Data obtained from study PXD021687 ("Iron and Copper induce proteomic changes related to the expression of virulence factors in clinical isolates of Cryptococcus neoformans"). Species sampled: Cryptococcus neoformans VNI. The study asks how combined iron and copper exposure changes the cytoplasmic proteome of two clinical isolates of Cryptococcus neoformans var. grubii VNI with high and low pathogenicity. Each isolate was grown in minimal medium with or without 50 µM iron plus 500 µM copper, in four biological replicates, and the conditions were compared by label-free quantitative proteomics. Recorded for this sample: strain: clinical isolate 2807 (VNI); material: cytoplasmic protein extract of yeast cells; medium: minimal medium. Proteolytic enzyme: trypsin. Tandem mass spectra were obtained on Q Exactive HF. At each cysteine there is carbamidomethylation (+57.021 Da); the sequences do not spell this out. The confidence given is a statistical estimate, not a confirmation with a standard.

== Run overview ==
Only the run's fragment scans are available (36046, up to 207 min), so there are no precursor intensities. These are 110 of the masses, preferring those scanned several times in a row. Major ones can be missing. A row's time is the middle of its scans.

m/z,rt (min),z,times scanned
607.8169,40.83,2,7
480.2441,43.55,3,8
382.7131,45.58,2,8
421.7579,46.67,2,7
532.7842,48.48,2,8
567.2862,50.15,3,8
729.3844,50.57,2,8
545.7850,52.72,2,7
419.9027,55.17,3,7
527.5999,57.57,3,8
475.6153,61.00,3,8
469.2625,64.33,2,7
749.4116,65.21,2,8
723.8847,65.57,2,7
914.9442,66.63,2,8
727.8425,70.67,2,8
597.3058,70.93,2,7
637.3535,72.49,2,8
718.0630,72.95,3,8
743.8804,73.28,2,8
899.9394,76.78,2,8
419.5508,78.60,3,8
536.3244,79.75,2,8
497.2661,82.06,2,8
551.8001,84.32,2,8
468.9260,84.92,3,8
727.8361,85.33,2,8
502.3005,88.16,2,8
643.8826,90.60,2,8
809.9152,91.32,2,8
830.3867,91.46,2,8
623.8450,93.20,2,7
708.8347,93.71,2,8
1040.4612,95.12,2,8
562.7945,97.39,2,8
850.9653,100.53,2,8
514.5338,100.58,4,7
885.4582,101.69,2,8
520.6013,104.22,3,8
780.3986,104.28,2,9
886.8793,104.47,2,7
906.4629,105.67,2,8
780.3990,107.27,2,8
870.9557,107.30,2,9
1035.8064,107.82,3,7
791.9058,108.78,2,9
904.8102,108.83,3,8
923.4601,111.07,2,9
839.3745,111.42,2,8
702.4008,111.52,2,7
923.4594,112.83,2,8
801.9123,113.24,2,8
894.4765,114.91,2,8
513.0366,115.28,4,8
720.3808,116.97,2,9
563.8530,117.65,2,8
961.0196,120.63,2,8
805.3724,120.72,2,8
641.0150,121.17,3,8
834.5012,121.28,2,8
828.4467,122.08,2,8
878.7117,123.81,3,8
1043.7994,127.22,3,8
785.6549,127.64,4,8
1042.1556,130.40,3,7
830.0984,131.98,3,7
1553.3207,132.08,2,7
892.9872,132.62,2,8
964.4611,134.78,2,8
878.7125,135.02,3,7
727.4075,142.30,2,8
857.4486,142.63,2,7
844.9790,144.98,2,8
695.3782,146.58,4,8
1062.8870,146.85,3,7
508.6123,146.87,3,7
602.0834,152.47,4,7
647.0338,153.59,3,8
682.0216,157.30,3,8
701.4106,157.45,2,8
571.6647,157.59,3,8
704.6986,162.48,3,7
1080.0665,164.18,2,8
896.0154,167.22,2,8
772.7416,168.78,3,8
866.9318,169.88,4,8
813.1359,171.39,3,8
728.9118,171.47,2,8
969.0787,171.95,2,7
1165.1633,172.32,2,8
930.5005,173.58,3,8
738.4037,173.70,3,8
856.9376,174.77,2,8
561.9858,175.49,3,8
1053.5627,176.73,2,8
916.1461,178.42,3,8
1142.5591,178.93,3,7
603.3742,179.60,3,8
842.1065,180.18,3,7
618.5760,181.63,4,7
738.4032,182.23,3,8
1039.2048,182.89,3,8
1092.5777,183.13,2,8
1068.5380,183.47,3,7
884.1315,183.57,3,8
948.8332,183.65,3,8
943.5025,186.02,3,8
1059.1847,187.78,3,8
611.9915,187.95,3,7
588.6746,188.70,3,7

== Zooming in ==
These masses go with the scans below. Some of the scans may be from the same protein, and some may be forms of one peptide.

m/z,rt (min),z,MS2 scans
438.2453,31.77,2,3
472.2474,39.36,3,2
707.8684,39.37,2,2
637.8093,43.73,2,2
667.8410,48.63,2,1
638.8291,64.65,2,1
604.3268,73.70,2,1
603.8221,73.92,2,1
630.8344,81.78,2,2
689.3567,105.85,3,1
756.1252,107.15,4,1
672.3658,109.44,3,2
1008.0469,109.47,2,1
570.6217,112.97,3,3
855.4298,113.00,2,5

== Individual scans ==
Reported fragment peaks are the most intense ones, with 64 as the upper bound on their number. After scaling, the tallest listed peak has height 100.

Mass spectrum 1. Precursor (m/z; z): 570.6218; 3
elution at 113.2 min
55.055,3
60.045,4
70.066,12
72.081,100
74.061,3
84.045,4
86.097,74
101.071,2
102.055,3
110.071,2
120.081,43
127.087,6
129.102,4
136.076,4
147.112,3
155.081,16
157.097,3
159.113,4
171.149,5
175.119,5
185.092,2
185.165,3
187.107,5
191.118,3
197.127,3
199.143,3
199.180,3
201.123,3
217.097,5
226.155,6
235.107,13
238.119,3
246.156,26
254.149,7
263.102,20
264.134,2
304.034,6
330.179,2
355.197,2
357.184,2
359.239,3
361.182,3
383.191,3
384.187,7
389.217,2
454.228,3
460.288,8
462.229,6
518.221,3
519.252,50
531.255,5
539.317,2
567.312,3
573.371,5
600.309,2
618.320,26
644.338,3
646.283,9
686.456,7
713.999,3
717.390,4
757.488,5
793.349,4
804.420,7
Best match: FDPSAQFLSVVGTDAR
P(correct): 0.99
Source protein: Pre-mRNA-processing factor 19 (CNAG_01733, J9W1J2)
Marked peaks:
ion	m/z
immonium S	60.05
immonium P	70.07
immonium V	72.08
immonium T	74.06
immonium Q-NH3	84.05
immonium L/I	86.10
immonium Q	101.07
immonium F	120.08
int. VG-CO	129.10
int. VG	157.10
int. SV-CO	159.11
int. VV-CO	171.15
y1	175.12
int. PS	185.09
int. SV	187.11
int. VV	199.14
int. LS	201.12
a2	235.11
y2	246.16
b2	263.10
y3	361.18
int. PSAQ	384.19
int. QFL	389.22
y4	462.23
b5	518.22
y5	519.25
int. PSAQF	531.26
y6-H2O	600.31
y6	618.32
int. PSAQFL	644.34
b6	646.28
y7	717.39
b7	793.35
y8	804.42

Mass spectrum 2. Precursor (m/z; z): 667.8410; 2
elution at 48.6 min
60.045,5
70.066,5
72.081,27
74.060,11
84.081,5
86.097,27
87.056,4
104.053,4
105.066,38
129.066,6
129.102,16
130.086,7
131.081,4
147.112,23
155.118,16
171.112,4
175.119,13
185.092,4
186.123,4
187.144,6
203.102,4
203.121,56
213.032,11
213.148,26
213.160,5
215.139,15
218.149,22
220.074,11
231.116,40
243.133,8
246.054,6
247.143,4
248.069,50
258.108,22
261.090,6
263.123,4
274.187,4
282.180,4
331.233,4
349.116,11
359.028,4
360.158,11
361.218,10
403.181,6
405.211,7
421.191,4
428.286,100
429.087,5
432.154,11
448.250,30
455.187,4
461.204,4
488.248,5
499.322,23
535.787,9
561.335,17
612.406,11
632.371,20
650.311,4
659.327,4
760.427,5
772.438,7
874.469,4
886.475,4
Best match: VMETNQALSSVR
P(correct): 0.99
Source protein: Pre-mRNA-processing factor 19 (CNAG_01733, J9W1J2)
Marked peaks:
ion	m/z
immonium S	60.05
immonium V	72.08
immonium T	74.06
immonium L/I	86.10
immonium N	87.06
immonium M	104.05
y1	175.12
a2	203.12
b2	231.12
y2	274.19
b3	360.16
y3	361.22
y4	448.25
b4	461.20
y5	561.34
y6	632.37
precursor-NH3²⁺	659.33
y7	760.43
y8	874.47

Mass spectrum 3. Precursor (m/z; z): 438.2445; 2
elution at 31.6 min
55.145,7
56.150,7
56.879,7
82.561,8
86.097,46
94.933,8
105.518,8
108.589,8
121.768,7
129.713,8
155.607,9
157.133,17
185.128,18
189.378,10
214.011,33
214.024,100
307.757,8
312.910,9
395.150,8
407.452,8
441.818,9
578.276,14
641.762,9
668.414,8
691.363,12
Best match: LAISASADK
P(correct): 0.55
Source protein: Pre-mRNA-processing factor 19 (CNAG_01733, J9W1J2), if the peptide is right
Marked peaks:
ion	m/z
immonium L/I	86.10
a2	157.13
b2	185.13
y6	578.28
y7	691.36

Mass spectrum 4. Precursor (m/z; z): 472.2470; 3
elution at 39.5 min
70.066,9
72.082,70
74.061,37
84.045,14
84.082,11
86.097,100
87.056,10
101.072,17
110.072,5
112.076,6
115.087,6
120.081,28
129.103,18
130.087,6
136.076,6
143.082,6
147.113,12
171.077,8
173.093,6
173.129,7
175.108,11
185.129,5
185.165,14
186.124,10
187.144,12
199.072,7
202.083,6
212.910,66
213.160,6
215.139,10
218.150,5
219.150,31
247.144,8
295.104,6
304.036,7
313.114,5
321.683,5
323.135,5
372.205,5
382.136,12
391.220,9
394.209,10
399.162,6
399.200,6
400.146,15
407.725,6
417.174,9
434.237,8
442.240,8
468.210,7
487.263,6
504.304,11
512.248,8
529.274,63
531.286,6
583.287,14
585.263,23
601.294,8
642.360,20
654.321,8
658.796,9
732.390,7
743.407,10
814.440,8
Best match: QSNSLAATLSSHAK
P(correct): 0.99
Source protein: Pre-mRNA-processing factor 19 (CNAG_01733, J9W1J2)
Marked peaks:
ion	m/z
y1²⁺	74.06
immonium Q-NH3	84.05
immonium K-NH3	84.08
immonium L/I	86.10
immonium N	87.06
a1	101.07
immonium H	110.07
int. AA-CO	115.09
y1-H2O	129.10
y1-NH3	130.09
int. AA	143.08
y1	147.11
int. AT	173.09
int. LA	185.13
int. TL-CO	187.14
b2-NH3	199.07
int. SN	202.08
int. TL	215.14
y2	218.15
b3-NH3	313.11
y6²⁺	321.68
y7²⁺	372.21
b4-H2O	399.16
b4-NH3	400.15
y8²⁺	407.73
b4	417.17
y9-H2O²⁺	434.24
y4	442.24
b5-H2O	512.25
y5	529.27
b6-H2O	583.29
b6	601.29
y6	642.36
b7-H2O	654.32
y7	743.41
y8	814.44

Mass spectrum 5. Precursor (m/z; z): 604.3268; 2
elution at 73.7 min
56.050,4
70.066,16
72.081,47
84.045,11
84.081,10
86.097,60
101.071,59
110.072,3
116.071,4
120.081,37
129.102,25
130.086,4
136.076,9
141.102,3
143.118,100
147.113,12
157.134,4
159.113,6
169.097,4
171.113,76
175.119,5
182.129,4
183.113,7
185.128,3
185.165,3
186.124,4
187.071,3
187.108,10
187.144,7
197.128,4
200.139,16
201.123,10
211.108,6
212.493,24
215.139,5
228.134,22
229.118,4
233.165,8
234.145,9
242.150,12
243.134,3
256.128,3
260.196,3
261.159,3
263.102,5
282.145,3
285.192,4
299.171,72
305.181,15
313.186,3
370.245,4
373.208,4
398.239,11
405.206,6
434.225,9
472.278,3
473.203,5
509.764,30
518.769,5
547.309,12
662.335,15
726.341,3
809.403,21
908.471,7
Best match: AVQVFDLEASK isolated at M+1
P(correct): 0.90
Source protein: Pre-mRNA-processing factor 19 (CNAG_01733, J9W1J2)
Marked peaks:
ion	m/z
immonium V	72.08
immonium E-H2O	84.05
immonium K-NH3	84.08
immonium L/I	86.10
immonium Q	101.07
immonium F	120.08
y1-H2O	129.10
y1-NH3	130.09
a2	143.12
y1	147.11
b2	171.11
int. VQ-CO	200.14
int. DL-CO	201.12
int. LE-CO	215.14
int. VQ	228.13
int. DL	229.12
y2	234.15
int. LE	243.13
int. FD	263.10
b3-NH3	282.15
b3	299.17
y3	305.18
a4	370.25
b4	398.24
y7²⁺	405.21
y4	434.23
y9-H2O²⁺	509.76
y9²⁺	518.77
y5	547.31
y6	662.34
y7	809.40
y8	908.47

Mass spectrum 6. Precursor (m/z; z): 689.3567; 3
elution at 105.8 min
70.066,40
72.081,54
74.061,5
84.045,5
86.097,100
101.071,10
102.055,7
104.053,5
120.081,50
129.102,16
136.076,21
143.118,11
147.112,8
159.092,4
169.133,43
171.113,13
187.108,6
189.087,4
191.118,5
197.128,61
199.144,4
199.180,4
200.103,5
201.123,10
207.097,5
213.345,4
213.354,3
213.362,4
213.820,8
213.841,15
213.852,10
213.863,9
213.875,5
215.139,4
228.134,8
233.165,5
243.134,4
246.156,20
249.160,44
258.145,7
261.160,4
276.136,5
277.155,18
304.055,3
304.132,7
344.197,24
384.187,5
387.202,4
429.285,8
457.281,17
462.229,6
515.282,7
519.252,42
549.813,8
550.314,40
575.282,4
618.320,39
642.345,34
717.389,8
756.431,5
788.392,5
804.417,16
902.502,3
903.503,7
Against scan 1, the neutral mass is about 356.20 Da heavier. Shared peaks include scan 1's y2, y4, y5, y6, y7 and y8.
Best match: EVKFDPSAQFLSVVGTDAR
P(correct): 0.90
Source protein: Pre-mRNA-processing factor 19 (CNAG_01733, J9W1J2)
Marked peaks:
ion	m/z
immonium P	70.07
immonium V	72.08
immonium T	74.06
immonium E-H2O	84.05
immonium L/I	86.10
immonium Q	101.07
a1	102.06
immonium F	120.08
int. SV	187.11
int. VV	199.14
int. AQ	200.10
a2	201.12
int. FL-CO	233.17
y2	246.16
int. VGT	258.15
int. FL	261.16
int. QF	276.14
int. PSAQ	384.19
y4	462.23
y5	519.25
b10²⁺	575.28
y6	618.32
y7	717.39
y8	804.42

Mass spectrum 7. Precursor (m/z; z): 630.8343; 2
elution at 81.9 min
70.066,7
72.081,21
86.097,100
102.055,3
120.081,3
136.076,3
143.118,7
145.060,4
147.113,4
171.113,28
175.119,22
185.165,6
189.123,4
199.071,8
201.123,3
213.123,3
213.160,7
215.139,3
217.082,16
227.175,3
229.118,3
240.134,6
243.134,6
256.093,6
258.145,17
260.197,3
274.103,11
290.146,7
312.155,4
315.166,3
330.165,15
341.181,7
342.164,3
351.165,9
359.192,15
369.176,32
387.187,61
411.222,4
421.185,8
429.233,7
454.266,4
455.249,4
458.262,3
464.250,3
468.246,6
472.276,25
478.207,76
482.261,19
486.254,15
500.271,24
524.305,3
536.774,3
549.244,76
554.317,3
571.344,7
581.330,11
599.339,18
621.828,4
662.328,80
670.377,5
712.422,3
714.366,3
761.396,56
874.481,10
Best match: LGSEIVLAGMDR
P(correct): 0.99
Source protein: Pre-mRNA-processing factor 19 (CNAG_01733, J9W1J2)
Marked peaks:
ion	m/z
immonium V	72.08
immonium L/I	86.10
immonium E	102.06
a2	143.12
int. GS	145.06
b2	171.11
y1	175.12
int. IV-CO	185.17
int. SE-H2O	199.07
int. IV	213.16
int. EI-CO	215.14
int. SE	217.08
b3-H2O	240.13
int. EI	243.13
int. GSE-H2O	256.09
b3	258.15
int. GSE	274.10
y2	290.15
int. SEI-H2O	312.16
int. SEI	330.17
a4	359.19
b4-H2O	369.18
b4	387.19
y3	421.19
y8-NH3²⁺	429.23
a5	472.28
y4	478.21
b5-H2O	482.26
b5	500.27
y10-H2O²⁺	536.77
y5	549.24
a6	571.34
b6-H2O	581.33
b6	599.34
precursor-H2O²⁺	621.83
y6	662.33
b7	712.42
y7	761.40
y8	874.48

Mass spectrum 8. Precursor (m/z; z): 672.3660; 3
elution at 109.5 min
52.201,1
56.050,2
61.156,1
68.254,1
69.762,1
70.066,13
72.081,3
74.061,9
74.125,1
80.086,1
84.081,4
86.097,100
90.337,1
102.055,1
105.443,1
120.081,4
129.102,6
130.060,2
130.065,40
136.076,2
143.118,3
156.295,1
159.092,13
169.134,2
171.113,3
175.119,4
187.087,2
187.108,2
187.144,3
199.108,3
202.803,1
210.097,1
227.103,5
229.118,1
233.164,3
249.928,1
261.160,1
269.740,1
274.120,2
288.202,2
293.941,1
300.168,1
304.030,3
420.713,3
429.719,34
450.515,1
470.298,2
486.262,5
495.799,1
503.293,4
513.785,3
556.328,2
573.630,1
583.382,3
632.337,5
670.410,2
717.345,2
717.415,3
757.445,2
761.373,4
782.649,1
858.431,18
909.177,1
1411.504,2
Best match: KLDILSSWTLPEENTIR
P(correct): 0.99
Source protein: Pre-mRNA-processing factor 19 (CNAG_01733, J9W1J2)
Marked peaks:
ion	m/z
immonium P	70.07
immonium T	74.06
immonium K-NH3	84.08
immonium L/I	86.10
immonium E	102.06
immonium W	159.09
y1	175.12
int. PE-CO	199.11
int. PE	227.10
int. LD	229.12
int. SW	274.12
y2	288.20
y7-H2O²⁺	420.71
y7²⁺	429.72
b4	470.30
y8²⁺	486.26
y4	503.29
b9-H2O²⁺	513.79
b5	583.38
y5	632.34
b6	670.41
b7	757.45
y6	761.37
y7	858.43

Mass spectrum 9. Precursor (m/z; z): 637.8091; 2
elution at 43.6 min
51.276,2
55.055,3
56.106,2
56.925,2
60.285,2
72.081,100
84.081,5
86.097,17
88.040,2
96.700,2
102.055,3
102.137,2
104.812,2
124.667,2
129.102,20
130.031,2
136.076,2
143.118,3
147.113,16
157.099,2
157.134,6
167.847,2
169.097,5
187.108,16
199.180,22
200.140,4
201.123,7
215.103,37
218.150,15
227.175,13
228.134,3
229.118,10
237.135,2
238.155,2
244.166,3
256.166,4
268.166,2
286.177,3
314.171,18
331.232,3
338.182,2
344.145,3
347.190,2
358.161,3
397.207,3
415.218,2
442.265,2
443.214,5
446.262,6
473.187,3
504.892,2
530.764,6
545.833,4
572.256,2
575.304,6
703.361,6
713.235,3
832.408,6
Best match: VDVEEQEDIAK
P(correct): 0.99
Source protein: Thioredoxin (CNAG_02801, J9VKF2)
Marked peaks:
ion	m/z
immonium V	72.08
immonium K-NH3	84.08
immonium L/I	86.10
immonium D	88.04
immonium E	102.06
y1-H2O	129.10
y1	147.11
a2	187.11
y2-H2O	200.14
y2-NH3	201.12
b2	215.10
y2	218.15
int. VE	229.12
a3	286.18
b3	314.17
y3	331.23
int. DVE	344.15
int. VEE	358.16
a4	415.22
b4	443.21
y4	446.26
int. DVEE	473.19
y9²⁺	530.76
b5	572.26
y5	575.30
y6	703.36
y7	832.41

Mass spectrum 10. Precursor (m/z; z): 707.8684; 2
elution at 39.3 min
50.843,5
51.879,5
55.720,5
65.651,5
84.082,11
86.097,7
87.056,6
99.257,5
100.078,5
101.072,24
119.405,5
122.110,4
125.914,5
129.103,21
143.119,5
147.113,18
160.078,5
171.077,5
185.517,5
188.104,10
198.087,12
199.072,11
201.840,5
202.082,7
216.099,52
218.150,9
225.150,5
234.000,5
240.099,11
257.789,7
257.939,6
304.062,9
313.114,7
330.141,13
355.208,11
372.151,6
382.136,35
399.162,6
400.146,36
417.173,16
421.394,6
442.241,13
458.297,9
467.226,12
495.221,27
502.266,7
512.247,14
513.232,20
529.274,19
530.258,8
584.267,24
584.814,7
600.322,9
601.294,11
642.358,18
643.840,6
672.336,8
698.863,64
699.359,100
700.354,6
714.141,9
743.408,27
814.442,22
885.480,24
The same neutral mass as scan 4, in a different charge state and at about the same time. Shared peaks include scan 4's b6, y1, y2, y4, y5, y6, y7 and y8.
Best match: QSNSLAATLSSHAK
P(correct): 0.99
Source protein: Pre-mRNA-processing factor 19 (CNAG_01733, J9W1J2)
Marked peaks:
ion	m/z
immonium K-NH3	84.08
immonium L/I	86.10
immonium N	87.06
a1	101.07
y1-H2O	129.10
y1	147.11
a2	188.10
b2-H2O	198.09
b2-NH3	199.07
int. SN	202.08
b2	216.10
y2	218.15
b3-NH3	313.11
b3	330.14
y3	355.21
b4-H2O	399.16
b4-NH3	400.15
b4	417.17
y4	442.24
a5	502.27
b5-H2O	512.25
b5-NH3	513.23
y5	529.27
b5	530.26
b6-NH3	584.27
y12²⁺	600.32
b6	601.29
y6	642.36
y13²⁺	643.84
b7	672.34
precursor-H2O²⁺	698.86
precursor-NH3²⁺	699.36
y7	743.41
y8	814.44
y9	885.48

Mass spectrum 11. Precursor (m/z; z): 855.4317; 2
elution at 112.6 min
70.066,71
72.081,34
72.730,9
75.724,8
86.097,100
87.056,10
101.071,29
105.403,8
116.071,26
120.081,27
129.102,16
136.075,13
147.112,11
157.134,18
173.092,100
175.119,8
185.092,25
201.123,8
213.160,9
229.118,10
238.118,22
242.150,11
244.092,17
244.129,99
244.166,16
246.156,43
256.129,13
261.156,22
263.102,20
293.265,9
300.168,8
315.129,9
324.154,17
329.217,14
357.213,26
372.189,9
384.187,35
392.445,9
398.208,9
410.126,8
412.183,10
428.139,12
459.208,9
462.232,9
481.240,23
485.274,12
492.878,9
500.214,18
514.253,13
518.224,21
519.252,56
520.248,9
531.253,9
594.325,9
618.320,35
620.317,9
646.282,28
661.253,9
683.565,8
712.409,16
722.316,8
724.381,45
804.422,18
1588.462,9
Same neutral mass as scan 1, in a different charge state. The peaks in common include that scan's b5, b6, y1, y2, y4, y5, y6 and y8.
Best match: FDPSAQFLSVVGTDAR
P(correct): 0.99
Source protein: Pre-mRNA-processing factor 19 (CNAG_01733, J9W1J2)
Marked peaks:
ion	m/z
immonium P	70.07
immonium V	72.08
immonium L/I	86.10
immonium Q	101.07
immonium F	120.08
y1	175.12
int. PSA-H2O	238.12
y2	246.16
int. PSA	256.13
b2	263.10
int. PSAQ	384.19
y4	462.23
b5-H2O	500.21
b5	518.22
y5	519.25
int. PSAQF	531.25
y6	618.32
b6	646.28
y14²⁺	724.38
y8	804.42
Likely interfering peptide: TAAIQGSGWGWLGYNK (2+, m/z 854.93): y1 147.11, b2 173.09, b3 244.13, y2 261.16, b4 357.21, y4 481.24, b5 485.27, y5 594.33

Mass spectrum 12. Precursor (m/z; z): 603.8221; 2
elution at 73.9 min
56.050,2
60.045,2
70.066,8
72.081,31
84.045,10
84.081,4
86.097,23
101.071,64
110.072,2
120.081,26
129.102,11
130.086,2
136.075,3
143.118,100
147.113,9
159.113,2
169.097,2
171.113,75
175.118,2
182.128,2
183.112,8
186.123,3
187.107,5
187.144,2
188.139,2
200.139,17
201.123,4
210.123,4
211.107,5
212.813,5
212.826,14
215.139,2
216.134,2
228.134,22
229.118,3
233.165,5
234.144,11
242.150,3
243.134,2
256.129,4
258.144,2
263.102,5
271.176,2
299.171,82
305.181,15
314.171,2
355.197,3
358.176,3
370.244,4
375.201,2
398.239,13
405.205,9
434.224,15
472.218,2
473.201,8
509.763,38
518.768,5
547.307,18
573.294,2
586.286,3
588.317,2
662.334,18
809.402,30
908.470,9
Best match: AVQVFDLEASK
P(correct): 0.99
Source protein: Pre-mRNA-processing factor 19 (CNAG_01733, J9W1J2)
Marked peaks:
ion	m/z
immonium S	60.05
immonium V	72.08
immonium E-H2O	84.05
immonium K-NH3	84.08
immonium L/I	86.10
immonium Q	101.07
immonium F	120.08
y1-H2O	129.10
y1-NH3	130.09
a2	143.12
y1	147.11
b2	171.11
int. VQ-CO	200.14
int. DL-CO	201.12
int. LE-CO	215.14
y2-H2O	216.13
int. VQ	228.13
int. DL	229.12
y2	234.14
int. LE	243.13
int. FD	263.10
a3	271.18
b3	299.17
y3	305.18
int. LEA	314.17
a4	370.24
int. QVF	375.20
b4	398.24
y7²⁺	405.21
y4	434.22
y9-H2O²⁺	509.76
y9²⁺	518.77
y5	547.31
y6	662.33
y7	809.40
y8	908.47

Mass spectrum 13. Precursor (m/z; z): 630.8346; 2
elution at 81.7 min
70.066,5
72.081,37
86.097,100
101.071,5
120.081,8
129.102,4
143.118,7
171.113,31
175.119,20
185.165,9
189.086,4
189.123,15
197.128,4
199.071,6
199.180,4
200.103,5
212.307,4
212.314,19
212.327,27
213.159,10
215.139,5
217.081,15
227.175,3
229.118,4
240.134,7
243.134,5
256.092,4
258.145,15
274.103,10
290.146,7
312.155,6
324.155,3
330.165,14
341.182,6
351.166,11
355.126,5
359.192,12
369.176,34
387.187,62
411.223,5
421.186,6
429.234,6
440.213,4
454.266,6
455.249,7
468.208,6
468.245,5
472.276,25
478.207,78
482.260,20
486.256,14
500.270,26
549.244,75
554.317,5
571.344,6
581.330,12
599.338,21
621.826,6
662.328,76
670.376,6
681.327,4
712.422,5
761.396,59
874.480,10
The same precursor as scan 7 and at about the same time. The peaks in common include that scan's y1, y2, y3, y4, y5, y6, y7 and y8.
Best match: LGSEIVLAGMDR
P(correct): 0.99
Source protein: Pre-mRNA-processing factor 19 (CNAG_01733, J9W1J2)
Marked peaks:
ion	m/z
immonium V	72.08
immonium L/I	86.10
a2	143.12
b2	171.11
y1	175.12
int. IV-CO	185.17
int. SE-CO	189.09
int. SE-H2O	199.07
int. IV	213.16
int. EI-CO	215.14
int. SE	217.08
b3-H2O	240.13
int. EI	243.13
int. GSE-H2O	256.09
b3	258.15
int. GSE	274.10
y2	290.15
int. SEI-H2O	312.16
int. SEI	330.17
a4	359.19
b4-H2O	369.18
b4	387.19
y3	421.19
y8-NH3²⁺	429.23
a5	472.28
y4	478.21
b5-H2O	482.26
b5	500.27
y5	549.24
a6	571.34
b6-H2O	581.33
b6	599.34
precursor-H2O²⁺	621.83
y6	662.33
b7	712.42
y7	761.40
y8	874.48

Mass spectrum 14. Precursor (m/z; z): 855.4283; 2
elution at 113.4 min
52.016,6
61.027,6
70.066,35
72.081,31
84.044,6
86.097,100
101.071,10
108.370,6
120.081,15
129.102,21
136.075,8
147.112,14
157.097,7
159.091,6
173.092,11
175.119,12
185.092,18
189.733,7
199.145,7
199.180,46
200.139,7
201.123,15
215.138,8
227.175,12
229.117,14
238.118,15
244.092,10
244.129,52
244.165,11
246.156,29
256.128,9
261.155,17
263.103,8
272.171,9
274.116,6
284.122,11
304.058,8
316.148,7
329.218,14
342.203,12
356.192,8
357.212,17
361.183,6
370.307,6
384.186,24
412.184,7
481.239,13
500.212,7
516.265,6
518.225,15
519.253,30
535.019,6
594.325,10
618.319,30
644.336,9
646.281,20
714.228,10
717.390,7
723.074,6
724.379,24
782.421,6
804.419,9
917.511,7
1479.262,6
Same neutral mass as scan 1, at another charge and at about the same time. Shared peaks include that scan's b6, y1, y2, y3, y5, y6, y7 and y8.
Best match: FDPSAQFLSVVGTDAR
P(correct): 0.99
Source protein: Pre-mRNA-processing factor 19 (CNAG_01733, J9W1J2)
Marked peaks:
ion	m/z
immonium P	70.07
immonium V	72.08
immonium Q-NH3	84.04
immonium L/I	86.10
immonium Q	101.07
immonium F	120.08
int. VG-CO	129.10
int. VG	157.10
y1	175.12
int. PS	185.09
int. VV	199.15
int. LS	201.12
int. PSA-H2O	238.12
y2	246.16
int. PSA	256.13
b2	263.10
int. VVGT	357.21
y3	361.18
int. PSAQ	384.19
b5-H2O	500.21
b5	518.23
y5	519.25
y6	618.32
int. PSAQFL	644.34
b6	646.28
y7	717.39
y14²⁺	724.38
y8	804.42
y9	917.51

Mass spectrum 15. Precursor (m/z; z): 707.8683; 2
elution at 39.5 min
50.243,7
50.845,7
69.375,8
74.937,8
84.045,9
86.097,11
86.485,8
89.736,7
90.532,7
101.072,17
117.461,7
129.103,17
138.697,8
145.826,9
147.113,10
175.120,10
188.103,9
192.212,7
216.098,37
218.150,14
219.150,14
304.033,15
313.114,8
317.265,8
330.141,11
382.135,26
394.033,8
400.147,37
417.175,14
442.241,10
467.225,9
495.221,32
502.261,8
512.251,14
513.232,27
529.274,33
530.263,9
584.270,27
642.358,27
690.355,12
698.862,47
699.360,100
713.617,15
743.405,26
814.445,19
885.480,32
The same precursor as scan 10 and at about the same time. The peaks in common include that scan's y1, y2, y4, y5, y6, y7, y8 and y9.
Best match: QSNSLAATLSSHAK
P(correct): 0.99
Source protein: Pre-mRNA-processing factor 19 (CNAG_01733, J9W1J2)
Marked peaks:
ion	m/z
immonium Q-NH3	84.05
immonium L/I	86.10
a1	101.07
y1-H2O	129.10
y1	147.11
a2	188.10
b2	216.10
y2	218.15
b3-NH3	313.11
b3	330.14
b4-NH3	400.15
b4	417.18
y4	442.24
a5	502.26
b5-H2O	512.25
b5-NH3	513.23
y5	529.27
b5	530.26
b6-NH3	584.27
y6	642.36
precursor-H2O²⁺	698.86
precursor-NH3²⁺	699.36
y7	743.41
y8	814.45
y9	885.48

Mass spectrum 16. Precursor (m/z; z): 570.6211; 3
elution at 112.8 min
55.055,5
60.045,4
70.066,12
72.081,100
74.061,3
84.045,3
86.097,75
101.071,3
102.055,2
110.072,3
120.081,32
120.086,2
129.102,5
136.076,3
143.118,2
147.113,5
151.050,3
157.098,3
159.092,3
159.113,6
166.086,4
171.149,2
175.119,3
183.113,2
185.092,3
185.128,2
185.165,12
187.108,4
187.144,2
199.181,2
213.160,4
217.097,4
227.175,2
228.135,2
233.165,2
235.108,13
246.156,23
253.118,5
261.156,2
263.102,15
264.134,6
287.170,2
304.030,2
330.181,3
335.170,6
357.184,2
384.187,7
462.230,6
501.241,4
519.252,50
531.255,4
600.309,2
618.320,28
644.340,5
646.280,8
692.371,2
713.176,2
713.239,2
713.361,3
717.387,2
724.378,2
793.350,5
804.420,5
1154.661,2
Same neutral mass as scan 14, at another charge. Recurring here: that scan's b6, y1, y2, y5, y6, y7, y8 and y14²⁺.
Best match: FDPSAQFLSVVGTDAR
P(correct): 0.99
Source protein: Pre-mRNA-processing factor 19 (CNAG_01733, J9W1J2)
Marked peaks:
ion	m/z
immonium S	60.05
immonium P	70.07
immonium V	72.08
immonium T	74.06
immonium Q-NH3	84.05
immonium L/I	86.10
immonium Q	101.07
immonium F	120.08
int. VG-CO	129.10
int. VG	157.10
int. SV-CO	159.11
y1	175.12
int. PS	185.09
int. SV	187.11
a2	235.11
y2	246.16
b2	263.10
int. PSAQ	384.19
y4	462.23
y5-H2O	501.24
y5	519.25
int. PSAQF	531.26
y6-H2O	600.31
y6	618.32
int. PSAQFL	644.34
b6	646.28
y7	717.39
y14²⁺	724.38
b7	793.35
y8	804.42

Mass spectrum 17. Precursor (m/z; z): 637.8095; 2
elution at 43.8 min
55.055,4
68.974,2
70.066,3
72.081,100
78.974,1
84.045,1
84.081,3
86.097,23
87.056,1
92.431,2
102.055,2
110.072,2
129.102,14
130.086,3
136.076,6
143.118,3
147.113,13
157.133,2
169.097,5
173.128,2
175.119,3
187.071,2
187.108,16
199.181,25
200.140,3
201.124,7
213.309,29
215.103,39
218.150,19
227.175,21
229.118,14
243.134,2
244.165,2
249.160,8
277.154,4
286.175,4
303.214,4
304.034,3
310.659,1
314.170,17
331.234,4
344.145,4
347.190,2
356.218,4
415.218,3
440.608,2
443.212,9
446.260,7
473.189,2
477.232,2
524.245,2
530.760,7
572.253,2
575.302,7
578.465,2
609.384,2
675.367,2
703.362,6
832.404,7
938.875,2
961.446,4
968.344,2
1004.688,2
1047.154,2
Same precursor as scan 9 and at about the same time. Shared peaks include that scan's y1, y2, y3, y4, y5, y6, y7 and y9²⁺.
Best match: VDVEEQEDIAK
P(correct): 0.99
Source protein: Thioredoxin (CNAG_02801, J9VKF2)
Marked peaks:
ion	m/z
immonium V	72.08
immonium E-H2O	84.05
immonium K-NH3	84.08
immonium L/I	86.10
immonium E	102.06
y1-H2O	129.10
y1-NH3	130.09
y1	147.11
a2	187.11
y2-H2O	200.14
y2-NH3	201.12
b2	215.10
y2	218.15
int. VE	229.12
a3	286.18
b3	314.17
y3	331.23
int. DVE	344.15
a4	415.22
b4	443.21
y4	446.26
int. DVEE	473.19
y9²⁺	530.76
b5	572.25
y5	575.30
y6	703.36
y7	832.40
y8	961.45

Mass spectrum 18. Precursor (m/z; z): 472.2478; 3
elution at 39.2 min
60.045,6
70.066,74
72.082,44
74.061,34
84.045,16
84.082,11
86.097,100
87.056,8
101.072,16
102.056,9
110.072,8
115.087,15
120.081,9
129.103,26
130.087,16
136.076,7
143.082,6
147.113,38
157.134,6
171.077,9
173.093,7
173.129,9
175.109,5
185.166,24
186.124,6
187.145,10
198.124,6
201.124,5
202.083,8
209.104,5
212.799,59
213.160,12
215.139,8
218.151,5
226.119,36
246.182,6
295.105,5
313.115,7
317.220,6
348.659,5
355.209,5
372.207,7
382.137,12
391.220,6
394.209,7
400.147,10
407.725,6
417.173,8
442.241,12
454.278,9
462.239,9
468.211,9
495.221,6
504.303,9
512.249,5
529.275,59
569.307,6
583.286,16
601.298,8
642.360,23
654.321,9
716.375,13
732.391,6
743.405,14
The same neutral mass as scan 15, in a different charge state and at about the same time. Shared peaks include scan 15's b4, y1, y2, y4, y5, y6 and y7.
Best match: QSNSLAATLSSHAK
P(correct): 0.99
Source protein: Pre-mRNA-processing factor 19 (CNAG_01733, J9W1J2)
Marked peaks:
ion	m/z
immonium S	60.05
y1²⁺	74.06
immonium Q-NH3	84.05
immonium K-NH3	84.08
immonium L/I	86.10
immonium N	87.06
a1	101.07
immonium H	110.07
int. AA-CO	115.09
y1-H2O	129.10
y1-NH3	130.09
int. AA	143.08
y1	147.11
int. AT	173.09
int. TL-CO	187.15
y2-NH3	201.12
int. SN	202.08
int. HA	209.10
int. TL	215.14
y2	218.15
b3-NH3	313.12
y3	355.21
y7²⁺	372.21
b4-NH3	400.15
y8²⁺	407.73
b4	417.17
y4	442.24
b5-H2O	512.25
y5	529.28
b6-H2O	583.29
b6	601.30
y6	642.36
b7-H2O	654.32
y7	743.41

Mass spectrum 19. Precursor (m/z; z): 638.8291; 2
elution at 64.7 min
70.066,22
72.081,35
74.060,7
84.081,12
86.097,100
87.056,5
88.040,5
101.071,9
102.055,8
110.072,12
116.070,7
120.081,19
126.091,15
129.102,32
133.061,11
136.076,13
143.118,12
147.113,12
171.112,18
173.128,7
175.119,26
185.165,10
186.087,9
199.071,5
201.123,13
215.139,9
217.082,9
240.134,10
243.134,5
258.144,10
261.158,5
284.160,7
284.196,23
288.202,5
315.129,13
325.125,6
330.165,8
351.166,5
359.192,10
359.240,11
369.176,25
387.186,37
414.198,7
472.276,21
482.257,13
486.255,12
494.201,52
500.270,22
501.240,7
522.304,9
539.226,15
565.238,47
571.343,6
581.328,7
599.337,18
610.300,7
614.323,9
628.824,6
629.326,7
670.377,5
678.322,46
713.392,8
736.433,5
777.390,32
Relative to scan 13, this peptide measures about 15.99 Da heavier. The peaks in common include that scan's b2, b3, b4, b5, b6 and y1. Shifted by that mass: scan 13's y4 to 494.20, y5 to 565.24, y6 to 678.32, y7 to 777.39.
Best match: LGSEIVLAGM[+15.9949]DR
P(correct): 0.99
Source protein: Pre-mRNA-processing factor 19 (CNAG_01733, J9W1J2)
Marked peaks:
ion	m/z
immonium V	72.08
immonium L/I	86.10
immonium D	88.04
immonium E	102.06
a2	143.12
b2	171.11
y1	175.12
int. SE-H2O	199.07
int. EI-CO	215.14
int. SE	217.08
b3-H2O	240.13
int. EI	243.13
b3	258.14
int. VLA	284.20
int. SEI	330.17
a4	359.19
b4-H2O	369.18
b4	387.19
a5	472.28
b5-H2O	482.26
y4	494.20
b5	500.27
y5-CH4SO	501.24
y5	565.24
a6	571.34
b6-H2O	581.33
b6	599.34
y6-CH4SO	614.32
y6	678.32
y7-CH4SO	713.39
y7	777.39

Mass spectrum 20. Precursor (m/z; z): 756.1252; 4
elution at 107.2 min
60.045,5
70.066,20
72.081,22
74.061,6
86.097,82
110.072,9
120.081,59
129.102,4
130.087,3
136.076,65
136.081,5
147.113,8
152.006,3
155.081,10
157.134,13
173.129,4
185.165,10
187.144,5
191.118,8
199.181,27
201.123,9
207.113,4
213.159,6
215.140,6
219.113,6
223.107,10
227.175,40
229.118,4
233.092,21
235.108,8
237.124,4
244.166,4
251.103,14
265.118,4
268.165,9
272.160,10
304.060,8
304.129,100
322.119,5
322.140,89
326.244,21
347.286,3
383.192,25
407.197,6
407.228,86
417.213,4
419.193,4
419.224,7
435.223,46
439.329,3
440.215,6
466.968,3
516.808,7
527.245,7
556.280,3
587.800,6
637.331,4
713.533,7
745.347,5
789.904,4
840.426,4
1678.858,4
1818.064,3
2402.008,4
Best match: YSAIPGIDGSFAYTSFAVHPDGVLHGGGTK
P(correct): 0.90
Source protein: Pre-mRNA-processing factor 19 (CNAG_01733, J9W1J2)
Marked peaks:
ion	m/z
immonium S	60.05
immonium P	70.07
immonium V	72.08
y1²⁺	74.06
immonium L/I	86.10
immonium H	110.07
immonium F	120.08
y1-H2O	129.10
y1-NH3	130.09
immonium Y	136.08
y1	147.11
int. PG	155.08
int. VL-CO	185.17
int. FA-CO	191.12
int. ID-CO	201.12
int. SF-CO	207.11
int. VL	213.16
int. FA	219.11
a2	223.11
int. ID	229.12
b2-H2O	233.09
int. SF	235.11
int. YT-CO	237.12
b2	251.10
int. YT	265.12
int. IPG	268.17
int. SAI	272.16
b3-H2O	304.13
b3	322.14
int. PGID	383.19
a4	407.23
b4-H2O	417.21
y5	419.22
b4	435.22
int. PGIDG	440.22
int. PGIDGS	527.25
y6	556.28
y12²⁺	587.80
y13²⁺	637.33
y16²⁺	789.90
y17²⁺	840.43

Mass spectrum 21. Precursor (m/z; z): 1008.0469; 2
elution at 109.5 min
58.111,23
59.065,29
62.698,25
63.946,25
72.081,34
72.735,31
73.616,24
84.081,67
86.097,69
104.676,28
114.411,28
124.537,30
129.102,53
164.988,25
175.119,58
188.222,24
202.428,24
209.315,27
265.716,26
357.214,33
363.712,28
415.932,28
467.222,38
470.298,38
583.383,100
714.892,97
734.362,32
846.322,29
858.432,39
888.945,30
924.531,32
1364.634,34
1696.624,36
The same neutral mass as scan 8, in a different charge state and at about the same time. Shared peaks include scan 8's b4, b5, y1 and y7.
Best match: KLDILSSWTLPEENTIR
P(correct): 0.90
Source protein: Pre-mRNA-processing factor 19 (CNAG_01733, J9W1J2)
Marked peaks:
ion	m/z
immonium K-NH3	84.08
immonium L/I	86.10
y1	175.12
b3	357.21
b4	470.30
b5	583.38
y7	858.43

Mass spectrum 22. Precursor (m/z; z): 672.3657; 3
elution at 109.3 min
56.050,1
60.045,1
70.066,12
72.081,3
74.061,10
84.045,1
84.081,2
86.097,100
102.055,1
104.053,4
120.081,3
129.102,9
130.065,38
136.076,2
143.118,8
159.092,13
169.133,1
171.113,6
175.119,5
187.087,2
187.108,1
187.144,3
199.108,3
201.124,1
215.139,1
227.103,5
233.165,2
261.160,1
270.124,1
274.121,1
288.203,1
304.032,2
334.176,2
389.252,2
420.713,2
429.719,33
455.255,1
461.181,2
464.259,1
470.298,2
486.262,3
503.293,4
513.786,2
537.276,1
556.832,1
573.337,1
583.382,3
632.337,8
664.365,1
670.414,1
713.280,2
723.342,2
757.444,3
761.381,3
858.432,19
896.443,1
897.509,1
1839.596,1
The same precursor as scan 8 and at about the same time. Shared peaks include scan 8's y1, y2, y4, y5, y6, y7, y7²⁺ and y8²⁺.
Best match: KLDILSSWTLPEENTIR
P(correct): 0.99
Source protein: Pre-mRNA-processing factor 19 (CNAG_01733, J9W1J2)
Marked peaks:
ion	m/z
immonium S	60.05
immonium P	70.07
immonium T	74.06
immonium E-H2O	84.05
immonium K-NH3	84.08
immonium L/I	86.10
immonium E	102.06
immonium W	159.09
y1	175.12
int. TL-CO	187.14
int. PE-CO	199.11
int. LS	201.12
int. TL	215.14
int. PE	227.10
int. SW	274.12
y2	288.20
y3	389.25
y7-H2O²⁺	420.71
y7²⁺	429.72
b4	470.30
y8²⁺	486.26
y4	503.29
b9-H2O²⁺	513.79
b5	583.38
y5	632.34
b6	670.41
b7	757.44
y6	761.38
y7	858.43

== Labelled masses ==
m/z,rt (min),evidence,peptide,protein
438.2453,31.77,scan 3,LAISASADK (uncertain),"Pre-mRNA-processing factor 19 (J9W1J2), if the peptide is right"
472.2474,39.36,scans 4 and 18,QSNSLAATLSSHAK,Pre-mRNA-processing factor 19 (J9W1J2)
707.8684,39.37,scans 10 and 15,QSNSLAATLSSHAK,Pre-mRNA-processing factor 19 (J9W1J2)
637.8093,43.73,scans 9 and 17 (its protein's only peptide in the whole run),VDVEEQEDIAK,Thioredoxin (J9VKF2) (rests on one peptide)
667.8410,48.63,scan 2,VMETNQALSSVR,Pre-mRNA-processing factor 19 (J9W1J2)
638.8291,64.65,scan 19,LGSEIVLAGM[+15.9949]DR,Pre-mRNA-processing factor 19 (J9W1J2)
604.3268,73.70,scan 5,AVQVFDLEASK isolated at M+1,Pre-mRNA-processing factor 19 (J9W1J2)
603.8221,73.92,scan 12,AVQVFDLEASK,Pre-mRNA-processing factor 19 (J9W1J2)
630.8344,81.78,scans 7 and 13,LGSEIVLAGMDR,Pre-mRNA-processing factor 19 (J9W1J2)
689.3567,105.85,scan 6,EVKFDPSAQFLSVVGTDAR,Pre-mRNA-processing factor 19 (J9W1J2)
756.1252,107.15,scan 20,YSAIPGIDGSFAYTSFAVHPDGVLHGGGTK,Pre-mRNA-processing factor 19 (J9W1J2)
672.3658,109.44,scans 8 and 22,KLDILSSWTLPEENTIR,Pre-mRNA-processing factor 19 (J9W1J2)
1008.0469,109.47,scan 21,KLDILSSWTLPEENTIR,Pre-mRNA-processing factor 19 (J9W1J2)
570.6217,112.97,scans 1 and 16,FDPSAQFLSVVGTDAR,Pre-mRNA-processing factor 19 (J9W1J2)
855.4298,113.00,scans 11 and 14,FDPSAQFLSVVGTDAR,Pre-mRNA-processing factor 19 (J9W1J2)

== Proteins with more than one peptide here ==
- Scans 1, 2, 4, 5, 6, 7, 8, 10, 11, 12, 13, 14, 15, 16, 18, 19, 20, 21 and 22: 8 peptides of Pre-mRNA-processing factor 19 (CNAG_01733, J9W1J2). These scans cover residues 170-181, 236-246, 340-369, 380-393, 425-460 and 488-499 of its 508 residues. Scan 3 may belong here too.